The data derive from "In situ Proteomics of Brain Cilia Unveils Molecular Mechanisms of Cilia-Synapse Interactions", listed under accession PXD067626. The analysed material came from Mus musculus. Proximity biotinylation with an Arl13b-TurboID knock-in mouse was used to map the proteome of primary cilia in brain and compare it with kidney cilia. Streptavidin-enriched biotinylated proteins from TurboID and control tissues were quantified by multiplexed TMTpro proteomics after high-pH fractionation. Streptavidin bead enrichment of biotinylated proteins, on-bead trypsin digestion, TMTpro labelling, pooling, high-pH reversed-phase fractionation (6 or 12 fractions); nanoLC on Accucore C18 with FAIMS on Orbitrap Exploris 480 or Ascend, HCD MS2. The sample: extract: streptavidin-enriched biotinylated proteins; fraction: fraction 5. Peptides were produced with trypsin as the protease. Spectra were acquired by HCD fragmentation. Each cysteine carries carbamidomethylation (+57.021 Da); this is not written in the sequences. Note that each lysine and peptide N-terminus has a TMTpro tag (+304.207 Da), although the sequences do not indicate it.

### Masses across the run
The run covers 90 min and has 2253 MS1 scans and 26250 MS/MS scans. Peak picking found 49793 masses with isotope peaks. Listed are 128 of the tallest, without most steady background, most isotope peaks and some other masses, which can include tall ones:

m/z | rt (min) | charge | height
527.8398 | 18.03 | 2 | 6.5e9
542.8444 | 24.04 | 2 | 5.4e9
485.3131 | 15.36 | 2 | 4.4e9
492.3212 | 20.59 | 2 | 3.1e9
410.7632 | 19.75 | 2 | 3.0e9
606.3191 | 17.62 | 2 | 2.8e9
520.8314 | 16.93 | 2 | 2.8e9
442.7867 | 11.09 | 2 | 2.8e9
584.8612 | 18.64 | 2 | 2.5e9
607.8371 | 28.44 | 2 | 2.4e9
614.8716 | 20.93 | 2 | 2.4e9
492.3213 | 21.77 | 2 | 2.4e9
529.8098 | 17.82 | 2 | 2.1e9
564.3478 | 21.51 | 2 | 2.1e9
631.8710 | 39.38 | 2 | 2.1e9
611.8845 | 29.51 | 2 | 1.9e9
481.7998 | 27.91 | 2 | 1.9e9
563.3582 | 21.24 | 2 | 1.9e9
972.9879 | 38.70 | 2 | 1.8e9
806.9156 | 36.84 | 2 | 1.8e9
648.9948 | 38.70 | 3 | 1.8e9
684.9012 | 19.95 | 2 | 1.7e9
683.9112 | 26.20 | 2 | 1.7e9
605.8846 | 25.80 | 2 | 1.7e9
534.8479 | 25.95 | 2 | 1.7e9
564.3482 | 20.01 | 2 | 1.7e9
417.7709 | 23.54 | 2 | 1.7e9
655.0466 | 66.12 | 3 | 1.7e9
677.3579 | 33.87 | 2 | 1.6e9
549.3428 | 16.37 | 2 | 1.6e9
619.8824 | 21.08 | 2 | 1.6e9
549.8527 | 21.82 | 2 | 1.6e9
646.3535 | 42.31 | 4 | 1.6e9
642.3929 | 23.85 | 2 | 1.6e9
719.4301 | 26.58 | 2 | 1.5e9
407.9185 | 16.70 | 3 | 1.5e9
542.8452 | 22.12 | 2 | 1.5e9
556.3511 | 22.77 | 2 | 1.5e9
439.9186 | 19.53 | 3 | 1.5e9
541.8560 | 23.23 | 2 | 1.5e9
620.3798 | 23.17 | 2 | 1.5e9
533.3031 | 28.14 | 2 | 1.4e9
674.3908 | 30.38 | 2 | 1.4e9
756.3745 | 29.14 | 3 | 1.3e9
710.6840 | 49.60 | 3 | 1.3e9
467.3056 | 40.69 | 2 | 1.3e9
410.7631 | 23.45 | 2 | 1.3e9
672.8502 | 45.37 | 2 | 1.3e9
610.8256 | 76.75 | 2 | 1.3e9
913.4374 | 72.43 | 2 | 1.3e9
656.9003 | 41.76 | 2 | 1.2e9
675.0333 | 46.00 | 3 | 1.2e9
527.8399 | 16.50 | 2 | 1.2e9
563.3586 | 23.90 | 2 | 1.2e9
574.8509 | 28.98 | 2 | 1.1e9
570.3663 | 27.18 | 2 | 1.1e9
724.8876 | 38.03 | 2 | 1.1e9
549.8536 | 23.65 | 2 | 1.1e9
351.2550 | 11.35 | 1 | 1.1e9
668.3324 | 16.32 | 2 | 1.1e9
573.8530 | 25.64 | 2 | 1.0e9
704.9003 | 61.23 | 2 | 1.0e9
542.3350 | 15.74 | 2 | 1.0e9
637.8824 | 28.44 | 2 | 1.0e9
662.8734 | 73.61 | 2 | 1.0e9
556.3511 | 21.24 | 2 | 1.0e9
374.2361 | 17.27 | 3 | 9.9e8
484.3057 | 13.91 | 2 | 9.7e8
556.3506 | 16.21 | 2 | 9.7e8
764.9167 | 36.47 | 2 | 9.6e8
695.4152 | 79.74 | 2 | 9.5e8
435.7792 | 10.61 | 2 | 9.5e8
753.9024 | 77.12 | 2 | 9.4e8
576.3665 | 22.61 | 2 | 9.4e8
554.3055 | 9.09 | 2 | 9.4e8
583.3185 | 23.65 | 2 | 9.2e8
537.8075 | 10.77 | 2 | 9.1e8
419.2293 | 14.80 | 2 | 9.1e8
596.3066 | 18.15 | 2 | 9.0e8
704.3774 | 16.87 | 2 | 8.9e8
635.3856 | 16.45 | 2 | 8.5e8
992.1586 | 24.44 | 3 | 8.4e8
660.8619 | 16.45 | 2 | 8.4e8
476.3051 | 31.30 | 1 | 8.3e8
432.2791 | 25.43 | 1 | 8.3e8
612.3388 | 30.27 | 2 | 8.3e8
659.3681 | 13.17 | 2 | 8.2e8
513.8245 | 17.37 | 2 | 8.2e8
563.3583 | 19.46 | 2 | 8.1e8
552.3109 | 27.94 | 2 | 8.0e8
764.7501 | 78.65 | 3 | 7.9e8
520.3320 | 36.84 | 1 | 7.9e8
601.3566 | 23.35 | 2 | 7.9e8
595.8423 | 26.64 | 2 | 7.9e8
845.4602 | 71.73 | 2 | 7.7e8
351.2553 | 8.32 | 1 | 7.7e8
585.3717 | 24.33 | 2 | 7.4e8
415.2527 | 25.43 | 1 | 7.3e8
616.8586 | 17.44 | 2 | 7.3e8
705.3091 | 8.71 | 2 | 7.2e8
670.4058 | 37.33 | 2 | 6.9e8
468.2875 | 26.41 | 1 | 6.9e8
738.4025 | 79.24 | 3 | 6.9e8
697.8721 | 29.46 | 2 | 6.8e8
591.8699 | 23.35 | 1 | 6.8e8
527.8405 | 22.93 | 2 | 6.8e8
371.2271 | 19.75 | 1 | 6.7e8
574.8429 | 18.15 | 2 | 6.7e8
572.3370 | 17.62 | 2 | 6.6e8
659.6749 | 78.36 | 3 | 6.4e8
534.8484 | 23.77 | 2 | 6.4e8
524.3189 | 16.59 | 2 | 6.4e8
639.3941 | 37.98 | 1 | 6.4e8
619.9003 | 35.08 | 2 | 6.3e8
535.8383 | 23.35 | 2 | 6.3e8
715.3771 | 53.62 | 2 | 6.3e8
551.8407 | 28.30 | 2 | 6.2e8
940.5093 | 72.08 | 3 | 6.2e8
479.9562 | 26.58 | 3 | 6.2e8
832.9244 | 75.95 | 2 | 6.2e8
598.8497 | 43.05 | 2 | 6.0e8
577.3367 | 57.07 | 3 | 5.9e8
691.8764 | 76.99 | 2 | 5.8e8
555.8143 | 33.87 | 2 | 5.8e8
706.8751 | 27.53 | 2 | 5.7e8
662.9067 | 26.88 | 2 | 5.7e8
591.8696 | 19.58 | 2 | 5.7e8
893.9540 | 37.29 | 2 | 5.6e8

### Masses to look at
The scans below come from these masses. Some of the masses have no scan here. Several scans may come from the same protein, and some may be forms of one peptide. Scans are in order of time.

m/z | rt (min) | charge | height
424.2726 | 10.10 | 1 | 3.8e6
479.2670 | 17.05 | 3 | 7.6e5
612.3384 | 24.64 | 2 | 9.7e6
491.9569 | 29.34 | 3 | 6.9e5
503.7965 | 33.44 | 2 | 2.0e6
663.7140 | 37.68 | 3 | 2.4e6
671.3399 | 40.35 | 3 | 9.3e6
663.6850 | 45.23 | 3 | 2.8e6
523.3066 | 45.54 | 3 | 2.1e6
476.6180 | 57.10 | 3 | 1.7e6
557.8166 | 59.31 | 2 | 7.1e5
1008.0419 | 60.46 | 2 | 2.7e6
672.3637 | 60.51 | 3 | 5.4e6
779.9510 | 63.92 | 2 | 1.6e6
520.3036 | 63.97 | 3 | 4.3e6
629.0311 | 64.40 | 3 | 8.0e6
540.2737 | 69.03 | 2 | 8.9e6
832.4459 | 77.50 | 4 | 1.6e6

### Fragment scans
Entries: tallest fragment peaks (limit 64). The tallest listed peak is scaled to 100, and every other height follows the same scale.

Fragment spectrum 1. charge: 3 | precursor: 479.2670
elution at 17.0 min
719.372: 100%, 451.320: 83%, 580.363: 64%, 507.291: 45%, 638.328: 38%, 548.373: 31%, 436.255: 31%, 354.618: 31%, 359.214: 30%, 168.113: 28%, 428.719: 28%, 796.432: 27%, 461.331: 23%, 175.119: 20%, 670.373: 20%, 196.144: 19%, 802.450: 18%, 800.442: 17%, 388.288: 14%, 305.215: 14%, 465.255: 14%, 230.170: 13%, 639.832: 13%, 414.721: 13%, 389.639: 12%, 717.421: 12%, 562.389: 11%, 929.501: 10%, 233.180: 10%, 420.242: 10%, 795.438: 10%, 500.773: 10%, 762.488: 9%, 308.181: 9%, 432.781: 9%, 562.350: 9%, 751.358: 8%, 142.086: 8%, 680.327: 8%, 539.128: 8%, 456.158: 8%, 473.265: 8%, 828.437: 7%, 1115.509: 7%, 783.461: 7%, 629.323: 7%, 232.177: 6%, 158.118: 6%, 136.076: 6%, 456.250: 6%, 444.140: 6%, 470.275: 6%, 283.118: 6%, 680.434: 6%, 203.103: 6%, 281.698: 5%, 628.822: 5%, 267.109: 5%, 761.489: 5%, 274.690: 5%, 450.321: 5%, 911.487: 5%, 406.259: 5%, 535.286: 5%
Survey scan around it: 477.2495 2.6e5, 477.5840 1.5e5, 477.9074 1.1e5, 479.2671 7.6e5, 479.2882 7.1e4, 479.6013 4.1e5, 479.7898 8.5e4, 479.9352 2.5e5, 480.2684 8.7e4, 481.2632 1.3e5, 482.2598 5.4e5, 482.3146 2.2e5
Ion assignments: b4 = 719.372, y1 = 451.320, y2 = 580.363, b2 = 507.291, b1 = 436.255, y3(2+) = 359.214, b5(2+) = 428.719, cleaved tag = 305.215, y5(2+) = 465.255, y3 = 717.421, y5 = 929.501, y6(2+) = 500.773, y2-18 = 562.350, precursor-18(3+) = 473.265, y5-18(2+) = 456.250, int(HE) = 267.109, y5-18 = 911.487
Possible sequences:
1) MAPDHEK (0.99)

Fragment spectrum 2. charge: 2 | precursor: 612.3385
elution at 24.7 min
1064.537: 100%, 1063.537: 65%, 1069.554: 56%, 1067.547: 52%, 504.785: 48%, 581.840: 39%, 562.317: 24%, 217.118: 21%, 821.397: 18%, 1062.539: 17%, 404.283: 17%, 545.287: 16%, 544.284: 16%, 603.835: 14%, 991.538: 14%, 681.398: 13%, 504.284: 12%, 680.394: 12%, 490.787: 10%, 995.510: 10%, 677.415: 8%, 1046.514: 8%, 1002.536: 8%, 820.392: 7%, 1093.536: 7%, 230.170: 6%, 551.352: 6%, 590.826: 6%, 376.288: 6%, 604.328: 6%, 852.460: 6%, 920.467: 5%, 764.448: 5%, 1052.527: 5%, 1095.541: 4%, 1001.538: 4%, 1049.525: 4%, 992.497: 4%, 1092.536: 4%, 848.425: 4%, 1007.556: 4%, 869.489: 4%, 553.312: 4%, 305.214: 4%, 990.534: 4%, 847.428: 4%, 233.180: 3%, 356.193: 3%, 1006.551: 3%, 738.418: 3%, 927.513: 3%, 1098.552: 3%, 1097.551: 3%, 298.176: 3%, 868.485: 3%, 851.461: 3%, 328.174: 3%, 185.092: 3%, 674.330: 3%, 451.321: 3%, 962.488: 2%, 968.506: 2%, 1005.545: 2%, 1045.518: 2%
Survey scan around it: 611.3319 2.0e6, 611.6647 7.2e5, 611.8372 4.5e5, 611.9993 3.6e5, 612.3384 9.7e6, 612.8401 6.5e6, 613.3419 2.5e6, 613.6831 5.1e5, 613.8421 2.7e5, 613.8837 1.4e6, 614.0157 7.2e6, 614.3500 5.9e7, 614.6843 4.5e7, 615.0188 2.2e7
Ion assignments: y2 = 217.118, b1 = 404.283, y5 = 544.284, b6(2+) = 504.284, b3 = 680.394, y7 = 820.392, b2 = 551.352, a1 = 376.288, b6 = 1007.556, cleaved tag = 305.214, b6-17 = 990.534, y3-17 = 356.193, b5 = 851.461
Possible sequences:
1) VFEGNRPT (0.95)

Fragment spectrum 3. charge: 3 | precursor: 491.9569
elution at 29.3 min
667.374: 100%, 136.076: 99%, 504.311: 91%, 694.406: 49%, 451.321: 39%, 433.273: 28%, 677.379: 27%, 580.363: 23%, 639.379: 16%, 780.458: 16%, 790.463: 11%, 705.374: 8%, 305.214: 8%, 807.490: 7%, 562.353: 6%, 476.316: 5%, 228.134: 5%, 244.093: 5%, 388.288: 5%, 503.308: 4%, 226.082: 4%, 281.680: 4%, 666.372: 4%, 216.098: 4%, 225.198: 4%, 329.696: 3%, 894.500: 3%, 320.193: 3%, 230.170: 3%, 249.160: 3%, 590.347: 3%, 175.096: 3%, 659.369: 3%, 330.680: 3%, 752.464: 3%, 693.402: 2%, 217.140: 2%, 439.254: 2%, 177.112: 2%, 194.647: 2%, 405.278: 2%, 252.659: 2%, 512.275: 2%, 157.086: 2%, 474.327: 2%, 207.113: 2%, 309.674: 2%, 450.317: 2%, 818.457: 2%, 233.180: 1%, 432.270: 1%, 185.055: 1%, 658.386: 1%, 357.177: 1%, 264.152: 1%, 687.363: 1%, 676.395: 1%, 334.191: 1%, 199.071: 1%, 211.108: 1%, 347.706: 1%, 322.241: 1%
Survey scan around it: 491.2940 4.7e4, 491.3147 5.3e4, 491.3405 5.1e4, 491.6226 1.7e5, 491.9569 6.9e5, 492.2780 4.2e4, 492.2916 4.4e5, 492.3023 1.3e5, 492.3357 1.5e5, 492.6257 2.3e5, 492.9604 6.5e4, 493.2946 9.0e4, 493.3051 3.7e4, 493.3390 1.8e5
Ion assignments: b3 = 667.374, imm(Y) = 136.076, b2 = 504.311, y3 = 694.406, y1 = 451.321, b1 = 433.273, y3-17 = 677.379, y2 = 580.363, a3 = 639.379, b4 = 780.458, y4-17 = 790.463, cleaved tag = 305.214, y4 = 807.490, y2-18 = 562.353, a2 = 476.316, int(IN) = 228.134, int(NE) = 244.093, int(NE-18) = 226.082, y2-18(2+) = 281.680, int(NE-28) = 216.098, b5 = 894.500, a4 = 752.464, a1 = 405.278, int(INE) = 357.177, y3-18 = 676.395, y3(2+) = 347.706
Possible sequences:
1) QAYINEK (0.99)

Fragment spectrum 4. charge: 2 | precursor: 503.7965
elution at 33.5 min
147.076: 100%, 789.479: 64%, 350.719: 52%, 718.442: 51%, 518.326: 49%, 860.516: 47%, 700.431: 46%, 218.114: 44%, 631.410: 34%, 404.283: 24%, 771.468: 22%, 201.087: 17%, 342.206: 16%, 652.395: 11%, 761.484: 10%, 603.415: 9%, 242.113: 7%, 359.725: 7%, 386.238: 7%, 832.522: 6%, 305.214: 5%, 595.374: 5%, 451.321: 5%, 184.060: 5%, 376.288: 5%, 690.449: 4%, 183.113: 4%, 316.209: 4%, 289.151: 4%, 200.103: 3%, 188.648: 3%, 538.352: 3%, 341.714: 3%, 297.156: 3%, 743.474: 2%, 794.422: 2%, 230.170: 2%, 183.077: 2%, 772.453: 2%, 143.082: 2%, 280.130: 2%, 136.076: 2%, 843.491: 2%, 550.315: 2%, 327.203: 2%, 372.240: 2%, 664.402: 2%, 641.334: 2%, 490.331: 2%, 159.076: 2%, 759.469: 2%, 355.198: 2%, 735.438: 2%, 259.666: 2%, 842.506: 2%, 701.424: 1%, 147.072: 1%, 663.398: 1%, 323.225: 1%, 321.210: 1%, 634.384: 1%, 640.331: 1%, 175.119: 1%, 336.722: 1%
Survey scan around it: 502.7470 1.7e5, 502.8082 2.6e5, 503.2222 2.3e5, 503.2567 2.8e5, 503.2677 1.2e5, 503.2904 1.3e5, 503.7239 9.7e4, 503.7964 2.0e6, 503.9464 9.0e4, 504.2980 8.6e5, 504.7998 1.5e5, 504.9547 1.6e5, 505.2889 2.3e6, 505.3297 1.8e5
Ion assignments: y1 = 147.076, b5 = 789.479, b4 = 718.442, b2 = 518.326, b6 = 860.516, b4-18 = 700.431, y2 = 218.114, b3 = 631.410, b1 = 404.283, b5-18 = 771.468, y2-17 = 201.087, a5 = 761.484, a3 = 603.415, a6 = 832.522, cleaved tag = 305.214, a1 = 376.288, a4 = 690.449, y3 = 289.151, y2-18 = 200.103, b5-17 = 772.453, int(AA) = 143.082, b6-17 = 843.491, a2 = 490.331, int(SA) = 159.076, b6-18 = 842.506
Possible sequences:
1) VNLSAAQ (0.99)

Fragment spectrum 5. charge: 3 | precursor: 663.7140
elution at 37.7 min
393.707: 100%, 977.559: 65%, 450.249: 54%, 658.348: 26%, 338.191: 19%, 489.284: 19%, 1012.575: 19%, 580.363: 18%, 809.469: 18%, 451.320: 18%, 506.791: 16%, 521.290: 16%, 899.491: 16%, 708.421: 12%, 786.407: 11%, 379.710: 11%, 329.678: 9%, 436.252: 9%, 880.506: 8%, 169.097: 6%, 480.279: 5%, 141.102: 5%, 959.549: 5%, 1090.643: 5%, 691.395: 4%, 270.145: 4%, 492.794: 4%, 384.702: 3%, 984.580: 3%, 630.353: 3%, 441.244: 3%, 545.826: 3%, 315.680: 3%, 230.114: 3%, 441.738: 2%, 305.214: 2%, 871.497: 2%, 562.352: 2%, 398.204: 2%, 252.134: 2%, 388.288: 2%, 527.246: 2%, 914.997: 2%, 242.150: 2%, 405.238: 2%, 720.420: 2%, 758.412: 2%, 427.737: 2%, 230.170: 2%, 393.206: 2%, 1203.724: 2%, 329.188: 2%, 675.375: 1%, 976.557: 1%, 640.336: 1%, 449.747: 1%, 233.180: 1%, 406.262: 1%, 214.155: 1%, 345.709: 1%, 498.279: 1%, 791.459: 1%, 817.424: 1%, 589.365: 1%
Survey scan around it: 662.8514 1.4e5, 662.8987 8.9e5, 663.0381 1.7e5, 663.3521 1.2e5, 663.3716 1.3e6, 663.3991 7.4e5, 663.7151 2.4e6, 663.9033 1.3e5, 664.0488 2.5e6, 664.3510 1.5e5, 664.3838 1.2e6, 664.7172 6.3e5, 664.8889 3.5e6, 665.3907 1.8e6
Ion assignments: b4(2+) = 393.707, y6 = 977.559, b5(2+) = 450.249, b3 = 658.348, y6(2+) = 489.284, b6 = 1012.575, y2 = 580.363, y4 = 809.469, y1 = 451.320, b6(2+) = 506.791, b2 = 521.290, b5 = 899.491, y3 = 708.421, b4 = 786.407, b3(2+) = 329.678, y5 = 880.506, int(PA) = 169.097, y6-18(2+) = 480.279, int(PA-28) = 141.102, y6-18 = 959.549, y7 = 1090.643, y3-17 = 691.395, int(PAT) = 270.145, b4-18(2+) = 384.702, a6 = 984.580, a3 = 630.353, b5-18(2+) = 441.244, y7(2+) = 545.826, int(TQ) = 230.114, b5-17(2+) = 441.738, cleaved tag = 305.214, a5 = 871.497, y2-18 = 562.352, int(PATQ) = 398.204, int(PAT-18) = 252.134, int(PATQE) = 527.246, int(QL) = 242.150, y4(2+) = 405.238, a4 = 758.412, y8 = 1203.724, b3-18 = 640.336, b1 = 406.262, int(QL-28) = 214.155, y3-18(2+) = 345.709, b6-17(2+) = 498.279, y4-18 = 791.459
Possible sequences:
1) TDHQLLPATQEK (0.99)

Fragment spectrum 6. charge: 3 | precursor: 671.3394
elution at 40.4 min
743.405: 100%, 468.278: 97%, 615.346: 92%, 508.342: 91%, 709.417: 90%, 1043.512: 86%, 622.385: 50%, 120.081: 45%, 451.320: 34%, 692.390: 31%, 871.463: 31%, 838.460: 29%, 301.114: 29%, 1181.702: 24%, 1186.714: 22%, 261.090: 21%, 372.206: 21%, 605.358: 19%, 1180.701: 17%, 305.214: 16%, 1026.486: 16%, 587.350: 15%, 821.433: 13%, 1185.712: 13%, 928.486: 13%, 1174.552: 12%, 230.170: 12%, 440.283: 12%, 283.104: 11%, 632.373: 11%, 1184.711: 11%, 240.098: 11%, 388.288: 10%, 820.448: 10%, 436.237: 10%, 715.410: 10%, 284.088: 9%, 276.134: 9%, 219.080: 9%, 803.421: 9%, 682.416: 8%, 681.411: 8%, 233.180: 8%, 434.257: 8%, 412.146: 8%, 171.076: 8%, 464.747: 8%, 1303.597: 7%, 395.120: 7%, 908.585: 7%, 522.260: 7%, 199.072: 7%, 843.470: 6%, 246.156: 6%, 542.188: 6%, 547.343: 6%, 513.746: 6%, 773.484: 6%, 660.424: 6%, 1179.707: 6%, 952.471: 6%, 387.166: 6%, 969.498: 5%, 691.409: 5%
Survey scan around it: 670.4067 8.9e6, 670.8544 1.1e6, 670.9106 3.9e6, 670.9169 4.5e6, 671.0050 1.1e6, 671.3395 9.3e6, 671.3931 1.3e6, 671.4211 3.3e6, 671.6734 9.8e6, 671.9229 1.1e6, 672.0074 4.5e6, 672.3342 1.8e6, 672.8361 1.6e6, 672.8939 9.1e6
Ion assignments: b3 = 743.405, b1 = 468.278, b2 = 615.346, y2 = 508.342, y4 = 709.417, b6 = 1043.512, y3 = 622.385, imm(F) = 120.081, y1 = 451.320, y4-17 = 692.390, b4 = 871.463, y5 = 838.460, int(QGD) = 301.114, int(ME) = 261.090, y3-17 = 605.358, cleaved tag = 305.214, b6-17 = 1026.486, a2 = 587.350, y5-17 = 821.433, b5 = 928.486, b7 = 1174.552, a1 = 440.283, y5-18 = 820.448, a3 = 715.410, int(FQ) = 276.134, b8 = 1303.597, a4 = 843.470, y6-17 = 952.471, y6 = 969.498, y4-18 = 691.409
Possible sequences:
1) YFQQGDMESNGK (0.99)

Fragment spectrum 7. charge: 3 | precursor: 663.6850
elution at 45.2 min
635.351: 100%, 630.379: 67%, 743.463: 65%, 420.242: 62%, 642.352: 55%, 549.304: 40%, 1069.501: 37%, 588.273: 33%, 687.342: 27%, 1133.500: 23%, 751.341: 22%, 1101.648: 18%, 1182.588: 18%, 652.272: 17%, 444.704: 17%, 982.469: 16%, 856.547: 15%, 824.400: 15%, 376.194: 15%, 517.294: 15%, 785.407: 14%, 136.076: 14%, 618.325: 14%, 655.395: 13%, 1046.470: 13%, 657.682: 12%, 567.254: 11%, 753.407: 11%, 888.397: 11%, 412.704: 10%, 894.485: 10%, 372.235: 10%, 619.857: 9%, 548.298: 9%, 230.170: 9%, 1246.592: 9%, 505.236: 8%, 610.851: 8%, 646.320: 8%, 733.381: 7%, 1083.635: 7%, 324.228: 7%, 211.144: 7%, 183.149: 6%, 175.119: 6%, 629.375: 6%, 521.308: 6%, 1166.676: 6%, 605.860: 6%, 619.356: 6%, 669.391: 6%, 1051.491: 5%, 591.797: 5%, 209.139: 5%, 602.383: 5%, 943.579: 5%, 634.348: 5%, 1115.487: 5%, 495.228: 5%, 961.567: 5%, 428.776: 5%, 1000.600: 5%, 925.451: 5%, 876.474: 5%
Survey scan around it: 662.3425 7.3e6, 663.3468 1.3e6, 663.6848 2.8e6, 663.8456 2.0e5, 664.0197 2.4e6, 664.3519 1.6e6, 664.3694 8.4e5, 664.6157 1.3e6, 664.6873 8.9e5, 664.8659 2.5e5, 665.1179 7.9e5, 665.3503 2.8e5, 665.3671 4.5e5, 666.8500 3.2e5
Ion assignments: b3 = 630.379, b4 = 743.463, b1 = 420.242, precursor-64(3+) = 642.352, y11-64 = 1069.501, y6-64 = 588.273, y7-64 = 687.342, y11 = 1133.500, y7 = 751.341, b8 = 1101.648, y12-64 = 1182.588, y6 = 652.272, y8(2+) = 444.704, y10-64 = 982.469, b5 = 856.547, y8-64 = 824.400, y4 = 376.194, b2 = 517.294, y15(2+) = 785.407, y10 = 1046.470, precursor-18(3+) = 657.682, y11(2+) = 567.254, y15-64(2+) = 753.407, y8 = 888.397, y8-64(2+) = 412.704, b9(2+) = 619.857, y12 = 1246.592, y5 = 505.236, b9-18(2+) = 610.851, b8-18 = 1083.635, int(PLL) = 324.228, int(PL) = 211.144, int(PL-28) = 183.149, y1 = 175.119, b10(2+) = 669.391, a3 = 602.383, b6 = 943.579, y11-18 = 1115.487, y9(2+) = 495.228, b7 = 1000.600, y9-64 = 925.451
Possible sequences:
1) DPLLLSGTHVM[Oxidation]EGSGR (0.99)

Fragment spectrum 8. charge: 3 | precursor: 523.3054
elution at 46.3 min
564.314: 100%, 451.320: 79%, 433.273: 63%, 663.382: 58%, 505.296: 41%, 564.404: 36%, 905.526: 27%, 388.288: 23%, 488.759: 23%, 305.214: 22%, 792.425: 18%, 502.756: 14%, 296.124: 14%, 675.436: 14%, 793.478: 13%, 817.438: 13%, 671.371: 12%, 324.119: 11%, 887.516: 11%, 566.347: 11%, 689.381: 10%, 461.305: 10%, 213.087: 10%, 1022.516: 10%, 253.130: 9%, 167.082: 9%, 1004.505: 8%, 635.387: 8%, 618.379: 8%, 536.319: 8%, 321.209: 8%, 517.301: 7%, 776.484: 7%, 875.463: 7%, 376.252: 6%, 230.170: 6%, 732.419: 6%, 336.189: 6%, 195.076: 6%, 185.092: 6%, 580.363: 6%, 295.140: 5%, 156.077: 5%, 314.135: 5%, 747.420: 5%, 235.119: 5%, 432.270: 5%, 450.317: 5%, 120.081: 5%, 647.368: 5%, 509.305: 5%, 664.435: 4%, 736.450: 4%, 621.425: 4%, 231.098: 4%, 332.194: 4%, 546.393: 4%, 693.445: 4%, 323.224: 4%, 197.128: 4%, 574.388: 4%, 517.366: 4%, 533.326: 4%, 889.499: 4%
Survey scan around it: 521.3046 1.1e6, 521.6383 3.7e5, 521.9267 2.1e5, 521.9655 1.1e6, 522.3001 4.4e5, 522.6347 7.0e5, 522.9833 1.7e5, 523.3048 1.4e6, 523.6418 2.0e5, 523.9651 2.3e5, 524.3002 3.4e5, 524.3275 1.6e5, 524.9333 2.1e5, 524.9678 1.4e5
Ion assignments: b2 = 564.314, y1 = 451.320, b1 = 433.273, b3 = 663.382, y2 = 564.404, y5 = 905.526, cleaved tag = 305.214, b4 = 792.425, y3-18 = 675.436, y5-18 = 887.516, int(ET[Dehydrated]) = 213.087, b6 = 1004.505, a3 = 635.387, a2 = 536.319, precursor-18(3+) = 517.301, y4 = 776.484, b5 = 875.463, int(ET[Dehydrated]-18) = 195.076, int(ET[Dehydrated]-28) = 185.092, y2-18 = 546.393, y3 = 693.445
Possible sequences:
1) QMVET[Dehydrated]ELK (0.85)
2) QMVETE[Dehydrated]LK (0.05)

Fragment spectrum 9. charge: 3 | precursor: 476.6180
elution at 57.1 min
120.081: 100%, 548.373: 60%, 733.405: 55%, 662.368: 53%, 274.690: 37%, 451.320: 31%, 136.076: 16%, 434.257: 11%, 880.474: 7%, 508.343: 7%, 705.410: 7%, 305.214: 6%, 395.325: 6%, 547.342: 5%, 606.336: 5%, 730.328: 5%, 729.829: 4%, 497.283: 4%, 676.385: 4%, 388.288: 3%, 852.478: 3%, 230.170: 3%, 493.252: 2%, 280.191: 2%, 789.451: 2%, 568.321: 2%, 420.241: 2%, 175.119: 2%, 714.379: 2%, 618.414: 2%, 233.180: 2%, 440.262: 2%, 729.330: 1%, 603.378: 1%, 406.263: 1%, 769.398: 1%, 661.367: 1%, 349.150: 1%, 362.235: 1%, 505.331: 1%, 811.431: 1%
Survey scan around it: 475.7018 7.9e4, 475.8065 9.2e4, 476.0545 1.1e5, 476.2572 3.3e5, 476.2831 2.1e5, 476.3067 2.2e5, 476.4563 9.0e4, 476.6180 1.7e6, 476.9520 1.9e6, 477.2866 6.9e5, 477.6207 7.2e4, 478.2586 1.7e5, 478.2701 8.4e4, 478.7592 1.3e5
Ion assignments: imm(F) = 120.081, y2 = 548.373, b4 = 733.405, b3 = 662.368, y2(2+) = 274.690, y1 = 451.320, b1 = 434.257, b5 = 880.474, a4 = 705.410, cleaved tag = 305.214, b2 = 547.342, a5 = 852.478, a1 = 406.263
Possible sequences:
1) ELDAFPK (0.95)

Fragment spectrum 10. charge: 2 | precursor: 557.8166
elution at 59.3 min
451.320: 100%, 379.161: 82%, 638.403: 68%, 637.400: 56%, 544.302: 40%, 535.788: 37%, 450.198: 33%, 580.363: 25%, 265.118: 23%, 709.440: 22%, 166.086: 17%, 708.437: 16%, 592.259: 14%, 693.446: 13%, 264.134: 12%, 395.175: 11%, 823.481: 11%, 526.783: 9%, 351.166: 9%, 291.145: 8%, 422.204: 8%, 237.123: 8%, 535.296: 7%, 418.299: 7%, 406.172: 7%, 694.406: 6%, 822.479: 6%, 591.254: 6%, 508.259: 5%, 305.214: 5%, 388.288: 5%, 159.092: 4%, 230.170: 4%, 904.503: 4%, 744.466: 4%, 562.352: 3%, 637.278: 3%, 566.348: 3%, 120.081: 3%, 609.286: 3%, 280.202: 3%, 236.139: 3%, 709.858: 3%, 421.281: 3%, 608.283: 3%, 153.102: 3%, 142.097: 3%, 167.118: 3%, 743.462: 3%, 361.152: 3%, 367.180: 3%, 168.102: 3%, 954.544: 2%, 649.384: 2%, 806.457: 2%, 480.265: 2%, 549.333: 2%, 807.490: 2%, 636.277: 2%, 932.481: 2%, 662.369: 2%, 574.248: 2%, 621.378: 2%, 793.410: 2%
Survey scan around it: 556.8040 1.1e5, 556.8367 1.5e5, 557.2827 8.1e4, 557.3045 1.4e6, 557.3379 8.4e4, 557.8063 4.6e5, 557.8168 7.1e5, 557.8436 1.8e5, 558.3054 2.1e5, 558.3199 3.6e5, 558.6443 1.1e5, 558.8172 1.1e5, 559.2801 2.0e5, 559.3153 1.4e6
Ion assignments: -
Possible sequences: unknown

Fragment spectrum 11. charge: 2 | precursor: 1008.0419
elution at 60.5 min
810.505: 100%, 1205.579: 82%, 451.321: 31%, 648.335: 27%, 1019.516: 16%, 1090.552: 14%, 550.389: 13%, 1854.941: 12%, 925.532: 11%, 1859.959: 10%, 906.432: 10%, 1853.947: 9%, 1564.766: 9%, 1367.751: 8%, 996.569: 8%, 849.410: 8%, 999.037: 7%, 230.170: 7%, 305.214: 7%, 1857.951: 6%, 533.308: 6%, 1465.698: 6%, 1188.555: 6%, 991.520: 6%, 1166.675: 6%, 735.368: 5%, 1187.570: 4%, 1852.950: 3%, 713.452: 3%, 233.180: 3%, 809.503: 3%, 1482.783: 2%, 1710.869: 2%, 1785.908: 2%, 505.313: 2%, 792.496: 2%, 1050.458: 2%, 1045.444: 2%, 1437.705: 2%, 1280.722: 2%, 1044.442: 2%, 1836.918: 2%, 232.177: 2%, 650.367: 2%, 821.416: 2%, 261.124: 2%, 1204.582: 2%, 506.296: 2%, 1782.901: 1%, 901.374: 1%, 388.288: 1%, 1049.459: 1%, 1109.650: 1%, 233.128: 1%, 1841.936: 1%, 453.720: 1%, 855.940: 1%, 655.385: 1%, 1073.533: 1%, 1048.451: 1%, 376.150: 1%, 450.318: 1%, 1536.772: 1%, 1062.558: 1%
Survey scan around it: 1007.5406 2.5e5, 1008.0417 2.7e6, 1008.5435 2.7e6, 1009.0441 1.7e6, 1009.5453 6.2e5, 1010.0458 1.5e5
Ion assignments: y4 = 810.505, b9 = 1205.579, y1 = 451.321, b3 = 648.335, b7 = 1019.516, b8 = 1090.552, y2 = 550.389, y5 = 925.532, b6 = 906.432, b12 = 1564.766, y10 = 1367.751, y6 = 996.569, b5 = 849.410, precursor-18(2+) = 999.037, cleaved tag = 305.214, b2 = 533.308, b11 = 1465.698, b9-17 = 1188.555, a7 = 991.520, y8 = 1166.675, b4 = 735.368, b9-18 = 1187.570, y3 = 713.452, y11 = 1482.783, a2 = 505.313, y4-18 = 792.496, a11 = 1437.705, y9 = 1280.722, a5 = 821.416, int(PY) = 261.124, y7 = 1109.650, int(PY-28) = 233.128, b8-17 = 1073.533, int(DPY) = 376.150, a12 = 1536.772, a8 = 1062.558
Possible sequences:
1) PMDSNGLADPYVK (0.99)

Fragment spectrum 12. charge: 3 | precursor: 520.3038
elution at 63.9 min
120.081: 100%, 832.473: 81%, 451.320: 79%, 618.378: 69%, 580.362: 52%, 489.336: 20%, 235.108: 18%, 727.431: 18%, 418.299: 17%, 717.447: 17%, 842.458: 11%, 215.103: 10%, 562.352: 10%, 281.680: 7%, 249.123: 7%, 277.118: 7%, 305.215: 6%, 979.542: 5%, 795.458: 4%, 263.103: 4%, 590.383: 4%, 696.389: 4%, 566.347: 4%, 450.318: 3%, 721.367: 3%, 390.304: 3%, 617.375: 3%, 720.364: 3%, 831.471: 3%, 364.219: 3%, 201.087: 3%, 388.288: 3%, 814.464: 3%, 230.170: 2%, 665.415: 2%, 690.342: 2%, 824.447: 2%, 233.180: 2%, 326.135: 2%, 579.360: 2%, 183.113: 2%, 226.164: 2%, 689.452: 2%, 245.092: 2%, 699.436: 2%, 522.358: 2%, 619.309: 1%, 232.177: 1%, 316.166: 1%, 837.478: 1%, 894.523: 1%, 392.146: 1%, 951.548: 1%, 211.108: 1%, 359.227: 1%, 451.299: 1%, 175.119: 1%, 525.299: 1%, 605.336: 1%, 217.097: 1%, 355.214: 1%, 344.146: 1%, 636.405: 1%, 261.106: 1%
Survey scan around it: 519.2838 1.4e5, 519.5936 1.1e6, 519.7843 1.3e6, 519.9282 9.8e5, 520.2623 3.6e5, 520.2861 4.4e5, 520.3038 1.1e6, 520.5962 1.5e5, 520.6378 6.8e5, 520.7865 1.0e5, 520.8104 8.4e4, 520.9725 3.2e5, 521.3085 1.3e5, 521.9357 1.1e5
Ion assignments: imm(F) = 120.081, b5 = 832.473, y1 = 451.320, b3 = 618.378, y2 = 580.362, b2 = 489.336, int(DF-28) = 235.108, y3 = 727.431, b1 = 418.299, b4 = 717.447, y4 = 842.458, int(VD) = 215.103, y2-18 = 562.352, y2-18(2+) = 281.680, int(FE-28) = 249.123, int(FE) = 277.118, cleaved tag = 305.215, b6 = 979.542, int(DF) = 263.103, a3 = 590.383, a1 = 390.304, y3(2+) = 364.219, int(AE) = 201.087, b5-18 = 814.464, y4-18 = 824.447, int(EVD-18) = 326.135, y1(2+) = 226.164, a4 = 689.452, b4-18 = 699.436, int(DFE) = 392.146, a6 = 951.548, y3-18(2+) = 355.214, int(EVD) = 344.146
Possible sequences:
1) IAEVDFEK (0.99)

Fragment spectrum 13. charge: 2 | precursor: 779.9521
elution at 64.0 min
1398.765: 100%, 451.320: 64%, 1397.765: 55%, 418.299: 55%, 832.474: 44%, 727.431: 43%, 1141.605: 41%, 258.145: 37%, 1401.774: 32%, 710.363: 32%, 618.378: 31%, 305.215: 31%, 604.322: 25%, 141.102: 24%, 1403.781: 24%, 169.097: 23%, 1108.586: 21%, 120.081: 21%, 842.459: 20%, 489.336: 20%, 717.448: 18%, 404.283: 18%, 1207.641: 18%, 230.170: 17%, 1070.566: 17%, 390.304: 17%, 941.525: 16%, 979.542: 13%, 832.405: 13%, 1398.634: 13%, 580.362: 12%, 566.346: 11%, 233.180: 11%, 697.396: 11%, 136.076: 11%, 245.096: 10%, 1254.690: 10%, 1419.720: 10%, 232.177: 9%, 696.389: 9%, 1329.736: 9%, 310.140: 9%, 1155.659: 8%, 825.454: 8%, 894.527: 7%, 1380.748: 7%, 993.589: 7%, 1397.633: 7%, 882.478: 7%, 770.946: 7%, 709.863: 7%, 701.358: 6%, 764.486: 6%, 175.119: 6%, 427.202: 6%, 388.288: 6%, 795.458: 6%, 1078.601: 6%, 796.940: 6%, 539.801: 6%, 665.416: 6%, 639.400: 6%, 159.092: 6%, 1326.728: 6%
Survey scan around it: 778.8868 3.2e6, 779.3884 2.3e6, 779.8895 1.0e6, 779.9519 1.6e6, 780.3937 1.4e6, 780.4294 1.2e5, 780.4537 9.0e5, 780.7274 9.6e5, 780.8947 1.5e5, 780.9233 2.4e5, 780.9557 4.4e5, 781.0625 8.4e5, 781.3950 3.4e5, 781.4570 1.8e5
Same neutral mass as scan 12, in a different charge state and at about the same time. Recurring here: scan 12's b3, b4, b5, b6, y1, y2, y3 and y4.
Ion assignments: y1 = 451.320, b1 = 418.299, b5 = 832.474, y3 = 727.431, y7 = 1141.605, b3 = 618.378, cleaved tag = 305.215, b7 = 1108.586, imm(F) = 120.081, y4 = 842.459, b2 = 489.336, b4 = 717.448, y6 = 1070.566, a1 = 390.304, y5 = 941.525, b6 = 979.542, y2 = 580.362, precursor-18(2+) = 770.946
Possible sequences:
1) IAEVDFEK (0.99)

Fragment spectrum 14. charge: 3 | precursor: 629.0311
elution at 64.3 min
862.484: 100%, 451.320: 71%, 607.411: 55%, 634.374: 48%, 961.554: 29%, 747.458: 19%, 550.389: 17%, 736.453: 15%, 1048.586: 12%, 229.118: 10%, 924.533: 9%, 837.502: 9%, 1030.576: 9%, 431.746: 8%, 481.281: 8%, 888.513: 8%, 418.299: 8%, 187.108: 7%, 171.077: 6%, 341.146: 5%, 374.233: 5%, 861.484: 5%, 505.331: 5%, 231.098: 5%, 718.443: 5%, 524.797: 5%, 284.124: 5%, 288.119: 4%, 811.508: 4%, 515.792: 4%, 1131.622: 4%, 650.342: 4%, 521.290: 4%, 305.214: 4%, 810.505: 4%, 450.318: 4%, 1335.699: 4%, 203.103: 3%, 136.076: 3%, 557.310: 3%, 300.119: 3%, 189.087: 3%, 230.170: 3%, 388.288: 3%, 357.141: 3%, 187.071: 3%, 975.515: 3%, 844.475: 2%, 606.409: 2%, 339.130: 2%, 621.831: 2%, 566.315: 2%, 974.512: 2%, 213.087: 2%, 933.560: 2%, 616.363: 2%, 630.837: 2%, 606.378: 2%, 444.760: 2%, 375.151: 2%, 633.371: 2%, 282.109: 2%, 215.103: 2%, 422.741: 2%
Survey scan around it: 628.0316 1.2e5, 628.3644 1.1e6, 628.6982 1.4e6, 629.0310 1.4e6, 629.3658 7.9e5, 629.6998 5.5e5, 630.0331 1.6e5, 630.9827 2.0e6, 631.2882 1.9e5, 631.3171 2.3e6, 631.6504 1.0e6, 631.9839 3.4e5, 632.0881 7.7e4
Ion assignments: b5 = 862.484, y1 = 451.320, y3 = 607.411, b3 = 634.374, b6 = 961.554, b4 = 747.458, y2 = 550.389, y4 = 736.453, b7 = 1048.586, int(ID) = 229.118, y6 = 924.533, y5 = 837.502, b7-18 = 1030.576, b1 = 418.299, int(VS) = 187.108, int(ST-18) = 171.077, b2 = 505.331, int(TE) = 231.098, y4-18 = 718.443, int(TEG) = 288.119, b8-18 = 1131.622, cleaved tag = 305.214, b10 = 1335.699, int(TE-28) = 203.103, int(ST) = 189.087, int(EG) = 187.071, b5-18 = 844.475, int(TE-18) = 213.087, a6 = 933.560, b3-18 = 616.363, a3 = 606.378, int(STEG) = 375.151, int(DV) = 215.103
Possible sequences:
1) LSEIDVSTEGVK (0.99)

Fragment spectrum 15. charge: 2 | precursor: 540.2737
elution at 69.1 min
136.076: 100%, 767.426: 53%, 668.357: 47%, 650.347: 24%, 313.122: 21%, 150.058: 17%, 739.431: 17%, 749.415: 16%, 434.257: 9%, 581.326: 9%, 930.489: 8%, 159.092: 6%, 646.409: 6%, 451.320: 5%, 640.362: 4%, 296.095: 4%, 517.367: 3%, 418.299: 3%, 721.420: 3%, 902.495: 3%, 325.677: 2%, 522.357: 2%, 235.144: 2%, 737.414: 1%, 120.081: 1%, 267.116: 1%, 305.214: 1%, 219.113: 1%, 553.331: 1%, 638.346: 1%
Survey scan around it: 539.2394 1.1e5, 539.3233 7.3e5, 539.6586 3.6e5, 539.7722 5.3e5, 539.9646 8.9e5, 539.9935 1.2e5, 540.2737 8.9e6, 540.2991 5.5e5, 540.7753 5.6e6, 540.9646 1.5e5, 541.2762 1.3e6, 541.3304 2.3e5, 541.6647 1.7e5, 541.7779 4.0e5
Ion assignments: -
Possible sequences: no confident match

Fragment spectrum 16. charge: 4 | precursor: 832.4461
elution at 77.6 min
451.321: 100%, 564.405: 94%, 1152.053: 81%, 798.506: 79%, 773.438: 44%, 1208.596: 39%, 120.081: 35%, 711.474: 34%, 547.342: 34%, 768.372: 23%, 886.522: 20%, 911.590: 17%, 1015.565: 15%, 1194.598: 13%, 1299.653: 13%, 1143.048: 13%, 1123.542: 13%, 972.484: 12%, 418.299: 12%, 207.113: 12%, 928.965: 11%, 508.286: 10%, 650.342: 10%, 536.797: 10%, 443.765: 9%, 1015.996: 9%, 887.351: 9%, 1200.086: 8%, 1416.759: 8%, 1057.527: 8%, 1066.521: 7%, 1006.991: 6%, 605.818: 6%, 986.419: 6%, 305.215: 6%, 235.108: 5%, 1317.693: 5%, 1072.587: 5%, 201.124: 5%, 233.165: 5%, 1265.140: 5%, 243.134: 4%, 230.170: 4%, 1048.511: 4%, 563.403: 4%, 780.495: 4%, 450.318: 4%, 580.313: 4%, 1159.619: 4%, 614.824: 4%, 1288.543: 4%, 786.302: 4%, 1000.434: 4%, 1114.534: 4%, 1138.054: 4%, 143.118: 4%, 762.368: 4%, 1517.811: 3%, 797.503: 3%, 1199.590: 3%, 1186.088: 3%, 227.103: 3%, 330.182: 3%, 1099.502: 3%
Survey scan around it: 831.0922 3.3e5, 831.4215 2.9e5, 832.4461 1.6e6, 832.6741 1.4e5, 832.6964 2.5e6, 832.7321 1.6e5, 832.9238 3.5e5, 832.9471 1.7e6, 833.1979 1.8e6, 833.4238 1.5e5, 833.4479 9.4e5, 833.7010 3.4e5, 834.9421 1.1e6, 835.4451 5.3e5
Ion assignments: y1 = 451.321, y2 = 564.405, b20(2+) = 1152.053, y4 = 798.506, b4 = 773.438, b21(2+) = 1208.596, imm(F) = 120.081, y3 = 711.474, b2 = 547.342, b5 = 886.522, y5 = 911.590, b6 = 1015.565, b20-18(2+) = 1143.048, b19(2+) = 1123.542, b16(2+) = 972.484, b1 = 418.299, int(SF-28) = 207.113, b15(2+) = 928.965, b17(2+) = 1015.996, b21-17(2+) = 1200.086, b11 = 1416.759, b18(2+) = 1066.521, b17-18(2+) = 1006.991, cleaved tag = 305.215, int(SF) = 235.108, b10 = 1317.693, b7 = 1072.587, int(VT) = 201.124, b22(2+) = 1265.140, int(EL) = 243.134, y4-18 = 780.495, b8 = 1159.619, b19-18(2+) = 1114.534, b12 = 1517.811, b21-18(2+) = 1199.590, int(EP) = 227.103
Possible sequences:
1) IEPELEGSSAVTSHDSSTNGLISFIK (0.99)

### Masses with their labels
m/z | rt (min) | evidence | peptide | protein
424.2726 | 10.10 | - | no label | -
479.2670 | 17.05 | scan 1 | MAPDHEK | Dnajc7
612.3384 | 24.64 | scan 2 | VFEGNRPT | Gpi
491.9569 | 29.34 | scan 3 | QAYINEK | Atp2b1
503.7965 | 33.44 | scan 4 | VNLSAAQ | Pdcd10
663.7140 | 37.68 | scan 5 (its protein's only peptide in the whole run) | TDHQLLPATQEK | Tars3 (rests on one peptide)
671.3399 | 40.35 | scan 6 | YFQQGDMESNGK | Gpi
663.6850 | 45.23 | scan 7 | DPLLLSGTHVM[Oxidation]EGSGR | Atp2b1
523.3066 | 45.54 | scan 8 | QMVET[Dehydrated]ELK (site uncertain) | Ywhae
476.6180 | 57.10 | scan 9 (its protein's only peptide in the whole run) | ELDAFPK | Ergic2 (rests on one peptide)
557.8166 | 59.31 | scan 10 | no label | -
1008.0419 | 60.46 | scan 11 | PMDSNGLADPYVK | Rph3a
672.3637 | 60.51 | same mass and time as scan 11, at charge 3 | PMDSNGLADPYVK | Rph3a
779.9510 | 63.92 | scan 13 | IAEVDFEK | Dnajc7
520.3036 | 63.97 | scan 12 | IAEVDFEK | Dnajc7
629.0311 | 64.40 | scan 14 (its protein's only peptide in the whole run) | LSEIDVSTEGVK | Efhd2 (rests on one peptide)
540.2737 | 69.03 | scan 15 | no label | -
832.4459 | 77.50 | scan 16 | IEPELEGSSAVTSHDSSTNGLISFIK | Gpi

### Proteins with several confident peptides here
- Scans 1, 12 and 13: 2 peptides of DnaJ homolog subfamily C member 7 (Dnajc7, Q9QYI3). These scans cover residues 148-155 and 239-245 of its 494 residues.
- Scans 2, 6 and 16: 3 peptides of Glucose-6-phosphate isomerase (Gpi, P06745). These scans cover residues 351-362, 467-474 and 525-550 of its 558 residues.
- Scans 3 and 7: 2 peptides of Plasma membrane calcium-transporting ATPase 1 (Atp2b1, G5E829). These scans cover residues 257-272 and 489-495 of its 1220 residues.